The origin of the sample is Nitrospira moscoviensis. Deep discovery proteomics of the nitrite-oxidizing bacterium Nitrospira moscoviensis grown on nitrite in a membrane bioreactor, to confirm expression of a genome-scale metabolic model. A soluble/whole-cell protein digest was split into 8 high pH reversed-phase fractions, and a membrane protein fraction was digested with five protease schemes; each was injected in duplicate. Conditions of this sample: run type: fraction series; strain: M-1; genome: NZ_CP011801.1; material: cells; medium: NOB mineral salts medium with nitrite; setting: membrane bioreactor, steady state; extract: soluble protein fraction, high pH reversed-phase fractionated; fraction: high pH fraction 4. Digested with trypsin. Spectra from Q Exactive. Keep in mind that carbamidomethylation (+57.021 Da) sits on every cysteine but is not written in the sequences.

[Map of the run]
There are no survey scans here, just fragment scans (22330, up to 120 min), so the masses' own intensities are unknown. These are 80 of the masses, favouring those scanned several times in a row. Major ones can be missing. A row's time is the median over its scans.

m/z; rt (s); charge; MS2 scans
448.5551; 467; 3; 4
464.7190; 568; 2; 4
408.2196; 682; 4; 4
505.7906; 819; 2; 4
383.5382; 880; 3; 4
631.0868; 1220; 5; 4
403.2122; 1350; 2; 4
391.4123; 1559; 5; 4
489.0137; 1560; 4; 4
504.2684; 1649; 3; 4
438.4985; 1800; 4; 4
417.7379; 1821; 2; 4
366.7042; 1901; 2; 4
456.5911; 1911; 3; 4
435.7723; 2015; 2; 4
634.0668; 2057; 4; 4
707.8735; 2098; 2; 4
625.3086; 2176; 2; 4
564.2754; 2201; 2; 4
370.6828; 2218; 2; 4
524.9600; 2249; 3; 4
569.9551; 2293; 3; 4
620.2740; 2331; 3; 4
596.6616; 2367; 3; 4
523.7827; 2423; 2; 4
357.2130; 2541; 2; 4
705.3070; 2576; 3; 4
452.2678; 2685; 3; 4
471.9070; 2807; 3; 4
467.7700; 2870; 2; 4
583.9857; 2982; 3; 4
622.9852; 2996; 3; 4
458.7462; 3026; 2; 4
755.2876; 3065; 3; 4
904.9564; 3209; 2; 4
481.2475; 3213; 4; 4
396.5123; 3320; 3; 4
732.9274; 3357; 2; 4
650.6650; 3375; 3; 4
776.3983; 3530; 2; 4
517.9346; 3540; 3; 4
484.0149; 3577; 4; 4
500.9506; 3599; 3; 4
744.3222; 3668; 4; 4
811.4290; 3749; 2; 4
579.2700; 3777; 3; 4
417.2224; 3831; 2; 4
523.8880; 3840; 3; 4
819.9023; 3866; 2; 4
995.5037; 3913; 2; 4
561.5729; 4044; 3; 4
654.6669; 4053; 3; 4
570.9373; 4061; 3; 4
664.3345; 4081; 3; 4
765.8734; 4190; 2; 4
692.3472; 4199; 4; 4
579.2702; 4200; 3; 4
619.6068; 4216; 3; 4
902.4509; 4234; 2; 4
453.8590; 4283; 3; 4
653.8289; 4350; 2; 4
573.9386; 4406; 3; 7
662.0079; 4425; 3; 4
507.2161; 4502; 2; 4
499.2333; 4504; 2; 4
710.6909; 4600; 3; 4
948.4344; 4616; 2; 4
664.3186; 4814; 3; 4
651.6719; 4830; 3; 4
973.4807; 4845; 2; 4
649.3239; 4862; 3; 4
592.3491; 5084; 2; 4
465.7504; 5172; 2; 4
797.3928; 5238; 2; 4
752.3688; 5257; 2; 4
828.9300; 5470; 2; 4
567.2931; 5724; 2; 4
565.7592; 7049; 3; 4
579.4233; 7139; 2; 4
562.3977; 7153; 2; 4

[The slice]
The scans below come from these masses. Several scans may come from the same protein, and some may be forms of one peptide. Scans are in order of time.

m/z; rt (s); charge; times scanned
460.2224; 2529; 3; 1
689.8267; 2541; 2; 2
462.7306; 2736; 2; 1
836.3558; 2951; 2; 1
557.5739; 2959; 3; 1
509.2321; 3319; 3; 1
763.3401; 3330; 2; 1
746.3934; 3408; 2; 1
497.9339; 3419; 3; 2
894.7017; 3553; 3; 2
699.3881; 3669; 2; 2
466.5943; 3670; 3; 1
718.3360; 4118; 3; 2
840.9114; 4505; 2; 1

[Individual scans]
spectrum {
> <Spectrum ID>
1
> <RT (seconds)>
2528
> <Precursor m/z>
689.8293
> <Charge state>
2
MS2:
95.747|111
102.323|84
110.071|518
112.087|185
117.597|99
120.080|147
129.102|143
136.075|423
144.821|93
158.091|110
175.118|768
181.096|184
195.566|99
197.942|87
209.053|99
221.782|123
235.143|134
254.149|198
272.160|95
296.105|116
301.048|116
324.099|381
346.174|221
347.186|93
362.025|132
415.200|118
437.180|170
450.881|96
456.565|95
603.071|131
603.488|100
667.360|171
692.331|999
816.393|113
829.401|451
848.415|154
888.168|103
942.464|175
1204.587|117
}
Sequence: YCLLHPYEGAR
Match probability: 99%
From: Phosphoribosylformylglycinamidine synthase subunit PurL (purL, A0A0K2G9U4)
Explained peaks: y1 at 175.12; y6 at 692.33; y7 at 829.40; y7++ at 415.20; y8 at 942.46; b2 at 324.10; b3 at 437.18; y1-NH3 at 158.09; a2 at 296.11; imm. H at 110.07; imm. R-NH3 at 112.09; imm. Y at 136.08

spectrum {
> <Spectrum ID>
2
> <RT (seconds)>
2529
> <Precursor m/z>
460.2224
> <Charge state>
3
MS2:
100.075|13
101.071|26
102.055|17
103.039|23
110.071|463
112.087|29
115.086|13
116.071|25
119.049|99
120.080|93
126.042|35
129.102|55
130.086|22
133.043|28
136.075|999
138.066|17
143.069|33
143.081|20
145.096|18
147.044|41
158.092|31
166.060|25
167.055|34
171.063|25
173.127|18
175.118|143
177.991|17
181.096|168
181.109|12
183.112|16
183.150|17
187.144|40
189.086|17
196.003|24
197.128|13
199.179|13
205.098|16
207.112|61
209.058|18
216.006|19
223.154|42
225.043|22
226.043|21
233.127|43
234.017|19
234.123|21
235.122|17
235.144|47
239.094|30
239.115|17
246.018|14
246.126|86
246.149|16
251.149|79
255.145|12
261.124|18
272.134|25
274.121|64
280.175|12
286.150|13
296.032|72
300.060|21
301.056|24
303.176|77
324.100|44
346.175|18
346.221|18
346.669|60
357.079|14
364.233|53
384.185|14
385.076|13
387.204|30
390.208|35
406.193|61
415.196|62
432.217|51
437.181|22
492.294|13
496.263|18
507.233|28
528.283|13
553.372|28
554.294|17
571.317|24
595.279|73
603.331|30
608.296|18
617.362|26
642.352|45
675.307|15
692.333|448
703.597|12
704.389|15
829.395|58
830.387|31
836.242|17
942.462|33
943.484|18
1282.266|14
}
The same neutral mass as scan 1, at another charge and at about the same time. The peaks in common include that scan's b2, b3, y1, y6, y7, y7++ and y8.
Sequence: YCLLHPYEGAR
Match probability: 99%
From: Phosphoribosylformylglycinamidine synthase subunit PurL (purL, A0A0K2G9U4)
Explained peaks: y1 at 175.12; y3 at 303.18; y4 at 432.22; y5 at 595.28; y6 at 692.33; y6++ at 346.67; y7 at 829.40; y7++ at 415.20; y8 at 942.46; y9++ at 528.28; y10++ at 608.30; b2 at 324.10; b3 at 437.18; y1-NH3 at 158.09; y3-NH3 at 286.15; y6-NH3 at 675.31; y7-H2O++ at 406.19; internal LH-CO at 223.15; internal PY-CO at 233.13; internal CL-CO at 246.13; internal LH at 251.15; internal PY at 261.12; internal CL at 274.12; internal LLH at 364.23; internal CLL at 387.20; imm. E at 102.06; imm. H at 110.07; imm. R-NH3 at 112.09; imm. C(cam) at 133.04; imm. Y at 136.08

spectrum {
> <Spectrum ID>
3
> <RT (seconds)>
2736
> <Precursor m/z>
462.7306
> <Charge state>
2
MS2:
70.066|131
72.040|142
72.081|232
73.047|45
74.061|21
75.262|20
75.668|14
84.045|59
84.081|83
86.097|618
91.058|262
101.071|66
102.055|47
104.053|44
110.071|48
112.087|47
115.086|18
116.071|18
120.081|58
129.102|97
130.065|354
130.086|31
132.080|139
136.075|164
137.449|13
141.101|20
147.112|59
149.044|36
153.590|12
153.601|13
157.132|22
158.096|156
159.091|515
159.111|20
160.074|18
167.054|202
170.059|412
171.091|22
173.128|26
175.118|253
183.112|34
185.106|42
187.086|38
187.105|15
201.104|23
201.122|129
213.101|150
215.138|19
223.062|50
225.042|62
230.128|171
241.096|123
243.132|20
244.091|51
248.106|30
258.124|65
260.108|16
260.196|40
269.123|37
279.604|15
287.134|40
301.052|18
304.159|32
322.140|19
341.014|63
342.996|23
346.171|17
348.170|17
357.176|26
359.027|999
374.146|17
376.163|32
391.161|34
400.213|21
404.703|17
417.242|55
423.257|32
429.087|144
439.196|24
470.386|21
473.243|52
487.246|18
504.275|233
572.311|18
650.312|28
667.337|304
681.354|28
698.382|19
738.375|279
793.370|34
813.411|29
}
Sequence: WAYSLER
Match probability: 99%
From: Phosphoribosylformylglycinamidine synthase subunit PurL (purL, A0A0K2G9U4)
Explained peaks: y1 at 175.12; y2 at 304.16; y3 at 417.24; y4 at 504.28; y5 at 667.34; y6 at 738.38; b2 at 258.12; y2-NH3 at 287.13; y3-NH3 at 400.21; y4-NH3 at 487.25; y5-NH3 at 650.31; a2 at 230.13; internal AYS at 322.14; imm. E-H2O at 84.05; imm. L/I at 86.10; imm. E at 102.06; imm. R-NH3 at 112.09; imm. Y at 136.08; imm. W at 159.09

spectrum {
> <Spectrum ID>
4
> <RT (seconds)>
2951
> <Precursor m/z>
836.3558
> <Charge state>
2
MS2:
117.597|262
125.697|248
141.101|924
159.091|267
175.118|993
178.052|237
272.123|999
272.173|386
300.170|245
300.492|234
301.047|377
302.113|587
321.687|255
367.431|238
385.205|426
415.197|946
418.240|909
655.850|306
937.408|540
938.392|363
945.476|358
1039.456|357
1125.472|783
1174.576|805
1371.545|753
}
Sequence: LWDMSTGESMDKDR picked at isotope +1
Match probability: 85%
From: Phosphoribosylaminoimidazole-succinocarboxamide synthase (purC, A0A0K2G9W0)
Explained peaks: y1 at 175.12; y3 at 418.24; y8 at 937.41; y10 at 1125.47; y12 at 1371.55; b2 at 300.17; b3 at 415.20; a2 at 272.17; internal WD at 302.11; imm. W at 159.09

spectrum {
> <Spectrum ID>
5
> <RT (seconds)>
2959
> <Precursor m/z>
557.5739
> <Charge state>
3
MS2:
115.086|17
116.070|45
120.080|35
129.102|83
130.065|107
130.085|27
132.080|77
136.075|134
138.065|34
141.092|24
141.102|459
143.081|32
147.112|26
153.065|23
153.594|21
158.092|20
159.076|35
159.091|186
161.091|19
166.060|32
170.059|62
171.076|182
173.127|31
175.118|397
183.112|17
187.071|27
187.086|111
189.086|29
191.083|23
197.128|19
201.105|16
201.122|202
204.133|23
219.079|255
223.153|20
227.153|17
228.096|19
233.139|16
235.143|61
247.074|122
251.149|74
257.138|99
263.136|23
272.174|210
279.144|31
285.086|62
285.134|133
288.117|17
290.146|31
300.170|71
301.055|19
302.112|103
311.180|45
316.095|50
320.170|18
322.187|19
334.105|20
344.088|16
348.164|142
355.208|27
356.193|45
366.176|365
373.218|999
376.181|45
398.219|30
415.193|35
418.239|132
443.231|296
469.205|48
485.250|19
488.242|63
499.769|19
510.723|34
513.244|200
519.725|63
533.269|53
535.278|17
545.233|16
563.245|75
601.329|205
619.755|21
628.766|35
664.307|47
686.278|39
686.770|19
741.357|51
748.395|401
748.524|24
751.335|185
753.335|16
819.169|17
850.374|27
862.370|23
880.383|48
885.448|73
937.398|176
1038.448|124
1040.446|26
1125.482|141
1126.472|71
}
Sequence: LWDMSTGESMDKDR
Match probability: 99%
From: Phosphoribosylaminoimidazole-succinocarboxamide synthase (purC, A0A0K2G9W0)
Explained peaks: y1 at 175.12; y2 at 290.15; y3 at 418.24; y4 at 533.27; y5 at 664.31; y6 at 751.34; y7 at 880.38; y8 at 937.40; y8++ at 469.21; y9 at 1038.45; y9++ at 519.73; y10 at 1125.48; y10++ at 563.25; y11++ at 628.77; y12++ at 686.28; b2 at 300.17; b3 at 415.19; y1-NH3 at 158.09; y7-H2O at 862.37; y9-H2O++ at 510.72; y11-H2O++ at 619.76; a2 at 272.17; internal TGE at 288.12; internal DMS-H2O at 316.10; internal DMS at 334.11; imm. W at 159.09
Another precursor seems to contribute: DIHFLDPTR [z=2] - b3 at 366.18; y3 at 373.22; y4 at 488.24; b4 at 513.24; y5 at 601.33; b6 at 741.36; y6 at 748.40

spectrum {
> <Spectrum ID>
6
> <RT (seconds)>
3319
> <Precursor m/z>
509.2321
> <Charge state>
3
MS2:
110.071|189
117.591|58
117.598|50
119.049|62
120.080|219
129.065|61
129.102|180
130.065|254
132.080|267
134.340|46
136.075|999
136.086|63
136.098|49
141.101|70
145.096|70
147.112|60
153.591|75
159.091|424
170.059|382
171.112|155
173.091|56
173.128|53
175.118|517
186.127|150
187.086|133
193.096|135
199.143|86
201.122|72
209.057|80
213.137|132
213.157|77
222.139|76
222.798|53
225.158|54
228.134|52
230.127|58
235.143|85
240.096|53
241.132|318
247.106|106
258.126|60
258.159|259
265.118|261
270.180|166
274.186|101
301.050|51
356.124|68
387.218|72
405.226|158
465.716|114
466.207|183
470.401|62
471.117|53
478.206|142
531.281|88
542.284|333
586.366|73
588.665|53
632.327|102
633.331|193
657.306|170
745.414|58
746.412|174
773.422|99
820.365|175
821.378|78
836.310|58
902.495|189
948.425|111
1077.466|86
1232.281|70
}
Sequence: WVYEQYDHMVR
Match probability: 99%
From: Phosphoribosylformylglycinamidine synthase subunit PurL (purL, A0A0K2G9U4)
Explained peaks: y1 at 175.12; y2 at 274.19; y3 at 405.23; y4 at 542.28; y5 at 657.31; y6 at 820.37; y7 at 948.43; y8 at 1077.47; y7-H2O++ at 465.72; y7-NH3++ at 466.21; a2 at 258.16; imm. H at 110.07; imm. Y at 136.08; imm. W at 159.09
Another precursor seems to contribute: IGVLTALGDR [z=2] - b2 at 171.11; b3 at 270.18; y5 at 531.28; y6 at 632.33; y7 at 745.41

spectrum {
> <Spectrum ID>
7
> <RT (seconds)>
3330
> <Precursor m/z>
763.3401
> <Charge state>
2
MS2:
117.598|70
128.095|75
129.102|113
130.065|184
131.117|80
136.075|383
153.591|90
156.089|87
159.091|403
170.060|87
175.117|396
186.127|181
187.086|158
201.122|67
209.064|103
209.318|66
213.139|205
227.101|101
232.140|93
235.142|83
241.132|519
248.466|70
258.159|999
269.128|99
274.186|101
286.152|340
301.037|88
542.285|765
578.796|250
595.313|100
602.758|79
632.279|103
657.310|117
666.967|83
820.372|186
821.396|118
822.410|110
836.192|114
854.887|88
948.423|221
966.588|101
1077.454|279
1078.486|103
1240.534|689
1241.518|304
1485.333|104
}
The same neutral mass as scan 6, at another charge and at about the same time. Shared peaks include that scan's y1, y2, y4, y5, y6 and y7.
Sequence: WVYEQYDHMVR
Match probability: 90%
From: Phosphoribosylformylglycinamidine synthase subunit PurL (purL, A0A0K2G9U4)
Explained peaks: y1 at 175.12; y2 at 274.19; y4 at 542.29; y5 at 657.31; y6 at 820.37; y7 at 948.42; y9 at 1240.53; b2 at 286.15; a2 at 258.16; imm. Y at 136.08; imm. W at 159.09

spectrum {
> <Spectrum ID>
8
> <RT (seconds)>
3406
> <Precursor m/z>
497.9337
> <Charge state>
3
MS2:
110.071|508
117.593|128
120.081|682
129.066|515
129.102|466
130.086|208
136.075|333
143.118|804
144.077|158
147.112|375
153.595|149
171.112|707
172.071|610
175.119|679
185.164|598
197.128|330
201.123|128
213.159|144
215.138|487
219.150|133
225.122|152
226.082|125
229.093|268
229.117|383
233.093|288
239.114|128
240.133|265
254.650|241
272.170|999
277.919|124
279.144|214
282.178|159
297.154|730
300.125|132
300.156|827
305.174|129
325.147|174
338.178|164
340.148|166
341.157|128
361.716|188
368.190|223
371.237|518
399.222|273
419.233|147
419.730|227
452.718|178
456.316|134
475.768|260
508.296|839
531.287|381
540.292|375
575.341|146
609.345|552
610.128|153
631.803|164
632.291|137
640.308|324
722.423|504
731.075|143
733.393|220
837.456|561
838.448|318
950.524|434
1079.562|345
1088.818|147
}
Sequence: AGNGIELDLTHVPR
Match probability: 99%
From: Phosphoribosylformylglycinamidine synthase subunit PurL (purL, A0A0K2G9U4)
Explained peaks: y1 at 175.12; y2 at 272.17; y3 at 371.24; y4 at 508.30; y4++ at 254.65; y5 at 609.35; y5++ at 305.17; y6 at 722.42; y6++ at 361.72; y7 at 837.46; y7++ at 419.23; y8 at 950.52; y8++ at 475.77; y9 at 1079.56; y9++ at 540.29; b2 at 129.07; b4 at 300.13; y9-H2O++ at 531.29; b3-NH3 at 226.08; internal GNG at 229.09; internal THV at 338.18; imm. H at 110.07

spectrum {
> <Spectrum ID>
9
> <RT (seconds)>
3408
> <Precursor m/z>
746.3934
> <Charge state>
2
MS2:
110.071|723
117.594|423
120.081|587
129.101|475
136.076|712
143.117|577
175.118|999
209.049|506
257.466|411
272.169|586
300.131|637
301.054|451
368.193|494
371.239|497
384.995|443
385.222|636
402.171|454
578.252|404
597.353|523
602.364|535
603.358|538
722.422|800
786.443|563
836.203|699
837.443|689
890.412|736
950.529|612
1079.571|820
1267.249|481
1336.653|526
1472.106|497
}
Same neutral mass as scan 8, at another charge and at about the same time. Shared peaks include that scan's b4, y1, y2, y3, y6, y7, y8 and y9.
Sequence: AGNGIELDLTHVPR
Match probability: 99%
From: Phosphoribosylformylglycinamidine synthase subunit PurL (purL, A0A0K2G9U4)
Explained peaks: y1 at 175.12; y2 at 272.17; y3 at 371.24; y6 at 722.42; y7 at 837.44; y8 at 950.53; y9 at 1079.57; b4 at 300.13; imm. H at 110.07

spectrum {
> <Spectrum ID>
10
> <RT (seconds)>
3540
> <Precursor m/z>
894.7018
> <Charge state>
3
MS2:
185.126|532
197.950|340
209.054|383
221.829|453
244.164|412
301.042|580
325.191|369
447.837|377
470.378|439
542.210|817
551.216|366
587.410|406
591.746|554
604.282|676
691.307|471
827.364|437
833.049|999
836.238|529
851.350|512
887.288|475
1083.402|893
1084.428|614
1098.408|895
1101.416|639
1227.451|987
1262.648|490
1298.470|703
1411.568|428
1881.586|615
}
Sequence: SAHDCSDGGLTVALAESCCSGPSGMR
Match probability: 90%
From: Phosphoribosylformylglycinamidine synthase subunit PurL (purL, A0A0K2G9U4)
Explained peaks: y6 at 604.28; y7 at 691.31; y8 at 851.35; y10 at 1098.41; y11 at 1227.45; y12 at 1298.47; y13 at 1411.57; b9 at 887.29; b11 at 1101.42; b11++ at 551.22; b11-H2O at 1083.40; b11-H2O++ at 542.21; b12-H2O++ at 591.75; b17-H2O++ at 827.36; internal AL at 185.13

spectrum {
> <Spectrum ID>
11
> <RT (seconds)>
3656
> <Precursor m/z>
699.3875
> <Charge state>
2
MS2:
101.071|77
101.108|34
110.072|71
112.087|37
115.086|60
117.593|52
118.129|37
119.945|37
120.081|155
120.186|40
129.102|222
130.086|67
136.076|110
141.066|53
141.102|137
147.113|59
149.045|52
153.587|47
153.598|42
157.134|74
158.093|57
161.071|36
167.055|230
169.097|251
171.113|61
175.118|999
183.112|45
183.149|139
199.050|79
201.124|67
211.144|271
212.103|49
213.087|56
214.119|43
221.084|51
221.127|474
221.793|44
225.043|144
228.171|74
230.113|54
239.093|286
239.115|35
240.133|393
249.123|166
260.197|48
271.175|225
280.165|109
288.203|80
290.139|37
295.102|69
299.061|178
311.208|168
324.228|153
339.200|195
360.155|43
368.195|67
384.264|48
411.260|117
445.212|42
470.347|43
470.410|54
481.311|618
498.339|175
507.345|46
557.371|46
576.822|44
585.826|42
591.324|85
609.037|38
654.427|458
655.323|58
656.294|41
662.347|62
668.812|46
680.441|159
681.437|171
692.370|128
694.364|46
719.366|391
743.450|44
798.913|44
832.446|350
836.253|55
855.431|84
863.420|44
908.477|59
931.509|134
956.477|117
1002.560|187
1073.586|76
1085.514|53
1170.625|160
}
Sequence: AGVPAAVIGTVTGER
Match probability: 99%
From: Phosphoribosylformylglycinamidine synthase subunit PurL (purL, A0A0K2G9U4)
Explained peaks: y1 at 175.12; y6 at 662.35; y7 at 719.37; y8 at 832.45; y9 at 931.51; y10 at 1002.56; y11 at 1073.59; y12 at 1170.63; y12++ at 585.83; y1-NH3 at 158.09; y4-NH3 at 445.21; y12-H2O++ at 576.82; a2 at 101.07; internal PAA at 240.13; internal VPAA at 339.20; imm. R-NH3 at 112.09

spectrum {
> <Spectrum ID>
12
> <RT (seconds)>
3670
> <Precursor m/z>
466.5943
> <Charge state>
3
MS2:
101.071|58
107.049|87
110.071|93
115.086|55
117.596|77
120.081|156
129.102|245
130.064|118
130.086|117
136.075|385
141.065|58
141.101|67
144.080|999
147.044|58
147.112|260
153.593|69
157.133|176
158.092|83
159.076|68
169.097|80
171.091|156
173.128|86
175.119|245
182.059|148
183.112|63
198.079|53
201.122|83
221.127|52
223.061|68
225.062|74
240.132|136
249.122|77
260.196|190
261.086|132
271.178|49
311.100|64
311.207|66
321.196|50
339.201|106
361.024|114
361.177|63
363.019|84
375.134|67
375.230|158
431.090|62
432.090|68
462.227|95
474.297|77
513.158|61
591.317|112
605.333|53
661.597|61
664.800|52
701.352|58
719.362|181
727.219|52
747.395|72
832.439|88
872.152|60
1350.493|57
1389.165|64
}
The same neutral mass as scan 11, in a different charge state and at about the same time. Recurring here: that scan's y1, y7 and y8.
Sequence: AGVPAAVIGTVTGER
Match probability: 90%
From: Phosphoribosylformylglycinamidine synthase subunit PurL (purL, A0A0K2G9U4)
Explained peaks: y1 at 175.12; y3 at 361.18; y4 at 462.23; y7 at 719.36; y8 at 832.44; y1-NH3 at 158.09; y7-H2O at 701.35; a2 at 101.07

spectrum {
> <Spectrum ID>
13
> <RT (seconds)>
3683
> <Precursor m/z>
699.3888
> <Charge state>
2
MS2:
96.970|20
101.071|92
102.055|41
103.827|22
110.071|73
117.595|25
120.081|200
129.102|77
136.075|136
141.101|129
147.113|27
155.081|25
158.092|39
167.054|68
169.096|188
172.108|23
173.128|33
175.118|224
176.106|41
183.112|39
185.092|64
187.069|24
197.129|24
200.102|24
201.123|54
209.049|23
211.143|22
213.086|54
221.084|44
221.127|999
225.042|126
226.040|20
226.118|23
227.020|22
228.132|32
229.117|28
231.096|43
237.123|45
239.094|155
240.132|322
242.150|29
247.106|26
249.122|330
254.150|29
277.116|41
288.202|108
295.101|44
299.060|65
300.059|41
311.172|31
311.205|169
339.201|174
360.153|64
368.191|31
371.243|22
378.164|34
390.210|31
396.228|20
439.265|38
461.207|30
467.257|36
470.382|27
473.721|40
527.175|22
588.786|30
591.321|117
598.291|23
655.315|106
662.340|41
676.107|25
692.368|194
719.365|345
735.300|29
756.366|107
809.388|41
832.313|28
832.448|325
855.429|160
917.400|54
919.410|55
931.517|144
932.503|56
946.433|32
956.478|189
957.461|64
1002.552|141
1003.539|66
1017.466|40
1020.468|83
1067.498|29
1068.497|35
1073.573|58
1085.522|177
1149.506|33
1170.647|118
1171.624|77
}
The same neutral mass as scan 12, at another charge and at about the same time. Recurring here: that scan's y1, y7 and y8.
Sequence: AGVPAAVIGTVTGER
Match probability: 99%
From: Phosphoribosylformylglycinamidine synthase subunit PurL (purL, A0A0K2G9U4)
Explained peaks: y1 at 175.12; y6 at 662.34; y7 at 719.37; y8 at 832.45; y9 at 931.52; y10 at 1002.55; y12 at 1170.65; b3 at 228.13; b5 at 396.23; b6 at 467.26; y1-NH3 at 158.09; a2 at 101.07; a6 at 439.27; imm. E at 102.06

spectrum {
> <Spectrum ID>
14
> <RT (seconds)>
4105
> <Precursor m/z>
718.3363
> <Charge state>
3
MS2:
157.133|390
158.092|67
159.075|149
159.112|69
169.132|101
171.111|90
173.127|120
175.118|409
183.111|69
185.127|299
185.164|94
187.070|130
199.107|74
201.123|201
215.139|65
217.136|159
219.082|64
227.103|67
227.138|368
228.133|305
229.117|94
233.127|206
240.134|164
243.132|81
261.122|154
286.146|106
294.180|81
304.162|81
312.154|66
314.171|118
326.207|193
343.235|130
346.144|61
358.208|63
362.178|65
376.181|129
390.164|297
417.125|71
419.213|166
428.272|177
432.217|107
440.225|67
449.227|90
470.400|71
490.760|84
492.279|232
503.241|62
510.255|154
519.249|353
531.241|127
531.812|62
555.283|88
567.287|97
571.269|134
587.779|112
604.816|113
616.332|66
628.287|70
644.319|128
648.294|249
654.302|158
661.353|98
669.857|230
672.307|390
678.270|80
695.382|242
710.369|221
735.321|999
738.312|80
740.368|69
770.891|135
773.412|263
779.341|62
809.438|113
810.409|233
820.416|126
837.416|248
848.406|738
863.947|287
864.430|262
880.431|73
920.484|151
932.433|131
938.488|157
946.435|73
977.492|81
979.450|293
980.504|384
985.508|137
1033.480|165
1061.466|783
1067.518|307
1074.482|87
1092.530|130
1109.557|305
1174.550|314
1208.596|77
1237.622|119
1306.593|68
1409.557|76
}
Sequence: REPGMTPYELMLSESQER
Match probability: 99%
From: Phosphoribosylformylglycinamidine synthase subunit PurL (purL, A0A0K2G9U4)
Explained peaks: y1 at 175.12; y2 at 304.16; y3 at 432.22; y4 at 519.25; y5 at 648.29; y6 at 735.32; y7 at 848.41; y8 at 979.45; y9 at 1092.53; b2 at 286.15; b4 at 440.23; b5 at 571.27; b6 at 672.31; b8 at 932.43; b9 at 1061.47; b9++ at 531.24; b10 at 1174.55; b10++ at 587.78; y1-NH3 at 158.09; b6-H2O at 654.30; b7-H2O++ at 376.18; a6 at 644.32; internal PYE at 390.16

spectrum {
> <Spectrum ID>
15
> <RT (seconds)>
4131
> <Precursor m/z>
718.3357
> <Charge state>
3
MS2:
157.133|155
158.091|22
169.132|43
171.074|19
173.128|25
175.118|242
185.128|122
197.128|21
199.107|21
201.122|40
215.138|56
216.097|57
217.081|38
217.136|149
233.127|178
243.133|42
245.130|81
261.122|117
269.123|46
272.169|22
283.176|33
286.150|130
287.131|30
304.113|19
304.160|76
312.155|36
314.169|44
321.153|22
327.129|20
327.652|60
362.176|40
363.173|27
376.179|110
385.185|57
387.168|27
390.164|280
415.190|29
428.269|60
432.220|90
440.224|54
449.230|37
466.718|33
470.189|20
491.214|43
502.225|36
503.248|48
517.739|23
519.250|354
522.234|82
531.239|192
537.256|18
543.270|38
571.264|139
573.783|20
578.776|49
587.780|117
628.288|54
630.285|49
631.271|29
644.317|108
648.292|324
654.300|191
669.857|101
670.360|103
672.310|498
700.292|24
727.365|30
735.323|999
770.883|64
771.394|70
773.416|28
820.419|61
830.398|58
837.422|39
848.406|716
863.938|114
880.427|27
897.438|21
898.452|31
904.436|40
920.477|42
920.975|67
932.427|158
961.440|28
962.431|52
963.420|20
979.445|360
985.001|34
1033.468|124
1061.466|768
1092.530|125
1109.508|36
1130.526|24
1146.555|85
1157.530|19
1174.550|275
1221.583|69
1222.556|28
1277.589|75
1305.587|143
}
Same precursor as scan 14 and at about the same time. The peaks in common include that scan's y2, y3, y4, y5, y6, y7, y8 and y9.
Sequence: REPGMTPYELMLSESQER
Match probability: 99%
From: Phosphoribosylformylglycinamidine synthase subunit PurL (purL, A0A0K2G9U4)
Explained peaks: y1 at 175.12; y2 at 304.16; y3 at 432.22; y4 at 519.25; y5 at 648.29; y6 at 735.32; y7 at 848.41; y8 at 979.45; y9 at 1092.53; y10 at 1221.58; b2 at 286.15; b4 at 440.22; b5 at 571.26; b6 at 672.31; b7++ at 385.19; b8 at 932.43; b8++ at 466.72; b9 at 1061.47; b9++ at 531.24; b10 at 1174.55; b10++ at 587.78; b11 at 1305.59; y1-NH3 at 158.09; y2-NH3 at 287.13; y3-NH3 at 415.19; y4-NH3 at 502.23; y5-H2O at 630.29; y5-NH3 at 631.27; y7-H2O at 830.40; y8-H2O at 961.44; b2-NH3 at 269.12; b6-H2O at 654.30; b6-H2O++ at 327.65; b7-H2O++ at 376.18; b9-H2O++ at 522.23; b10-NH3 at 1157.53; b10-H2O++ at 578.78; a5 at 543.27; a6 at 644.32; a8 at 904.44; a9 at 1033.47; a10 at 1146.56; a11 at 1277.59; internal LS-CO at 173.13; internal TP at 199.11; internal LS at 201.12; internal EL-CO at 215.14; internal SQ at 216.10; internal SE at 217.08; internal LM-CO at 217.14; internal PY-CO at 233.13; internal EL at 243.13; internal LM at 245.13; internal PY at 261.12; internal SES at 304.11; internal PGMT at 387.17; internal PYE at 390.16; internal TPYE at 491.21; internal PYEL at 503.25

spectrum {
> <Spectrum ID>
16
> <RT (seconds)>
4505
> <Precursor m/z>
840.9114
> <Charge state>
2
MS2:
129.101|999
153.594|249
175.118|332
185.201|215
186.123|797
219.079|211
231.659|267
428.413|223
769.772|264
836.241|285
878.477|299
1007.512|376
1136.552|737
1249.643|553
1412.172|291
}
Sequence: DMGKIEEAYQEVLR
Match probability: 90%
From: Phosphoribosylaminoimidazole-succinocarboxamide synthase (purC, A0A0K2G9W0)
Explained peaks: y1 at 175.12; y7 at 878.48; y8 at 1007.51; y9 at 1136.55; y10 at 1249.64; a2 at 219.08; internal GK at 186.12

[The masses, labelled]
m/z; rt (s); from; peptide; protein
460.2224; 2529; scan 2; YCLLHPYEGAR; purL
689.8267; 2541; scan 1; YCLLHPYEGAR; purL
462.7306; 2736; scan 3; WAYSLER; purL
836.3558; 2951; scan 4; LWDMSTGESMDKDR picked at isotope +1; purC
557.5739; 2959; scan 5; LWDMSTGESMDKDR; purC
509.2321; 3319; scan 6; WVYEQYDHMVR; purL
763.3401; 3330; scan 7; WVYEQYDHMVR; purL
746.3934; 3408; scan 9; AGNGIELDLTHVPR; purL
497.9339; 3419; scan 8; AGNGIELDLTHVPR; purL
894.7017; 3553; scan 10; SAHDCSDGGLTVALAESCCSGPSGMR; purL
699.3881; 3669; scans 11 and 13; AGVPAAVIGTVTGER; purL
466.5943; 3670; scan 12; AGVPAAVIGTVTGER; purL
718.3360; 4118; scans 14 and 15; REPGMTPYELMLSESQER; purL
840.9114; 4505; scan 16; DMGKIEEAYQEVLR; purC

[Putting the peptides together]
- Scans 1, 2, 3, 6, 7, 8, 9, 10, 11, 12, 13, 14 and 15: 7 peptides of Phosphoribosylformylglycinamidine synthase subunit PurL (purL, A0A0K2G9U4). These scans cover residues 280-311, 416-426, 459-469, 624-649, 693-707 and 732-738 of its 743 residues.
- Scans 4, 5 and 16: 2 peptides of Phosphoribosylaminoimidazole-succinocarboxamide synthase (purC, A0A0K2G9W0). These scans cover residues 201-214 and 218-231 of its 235 residues.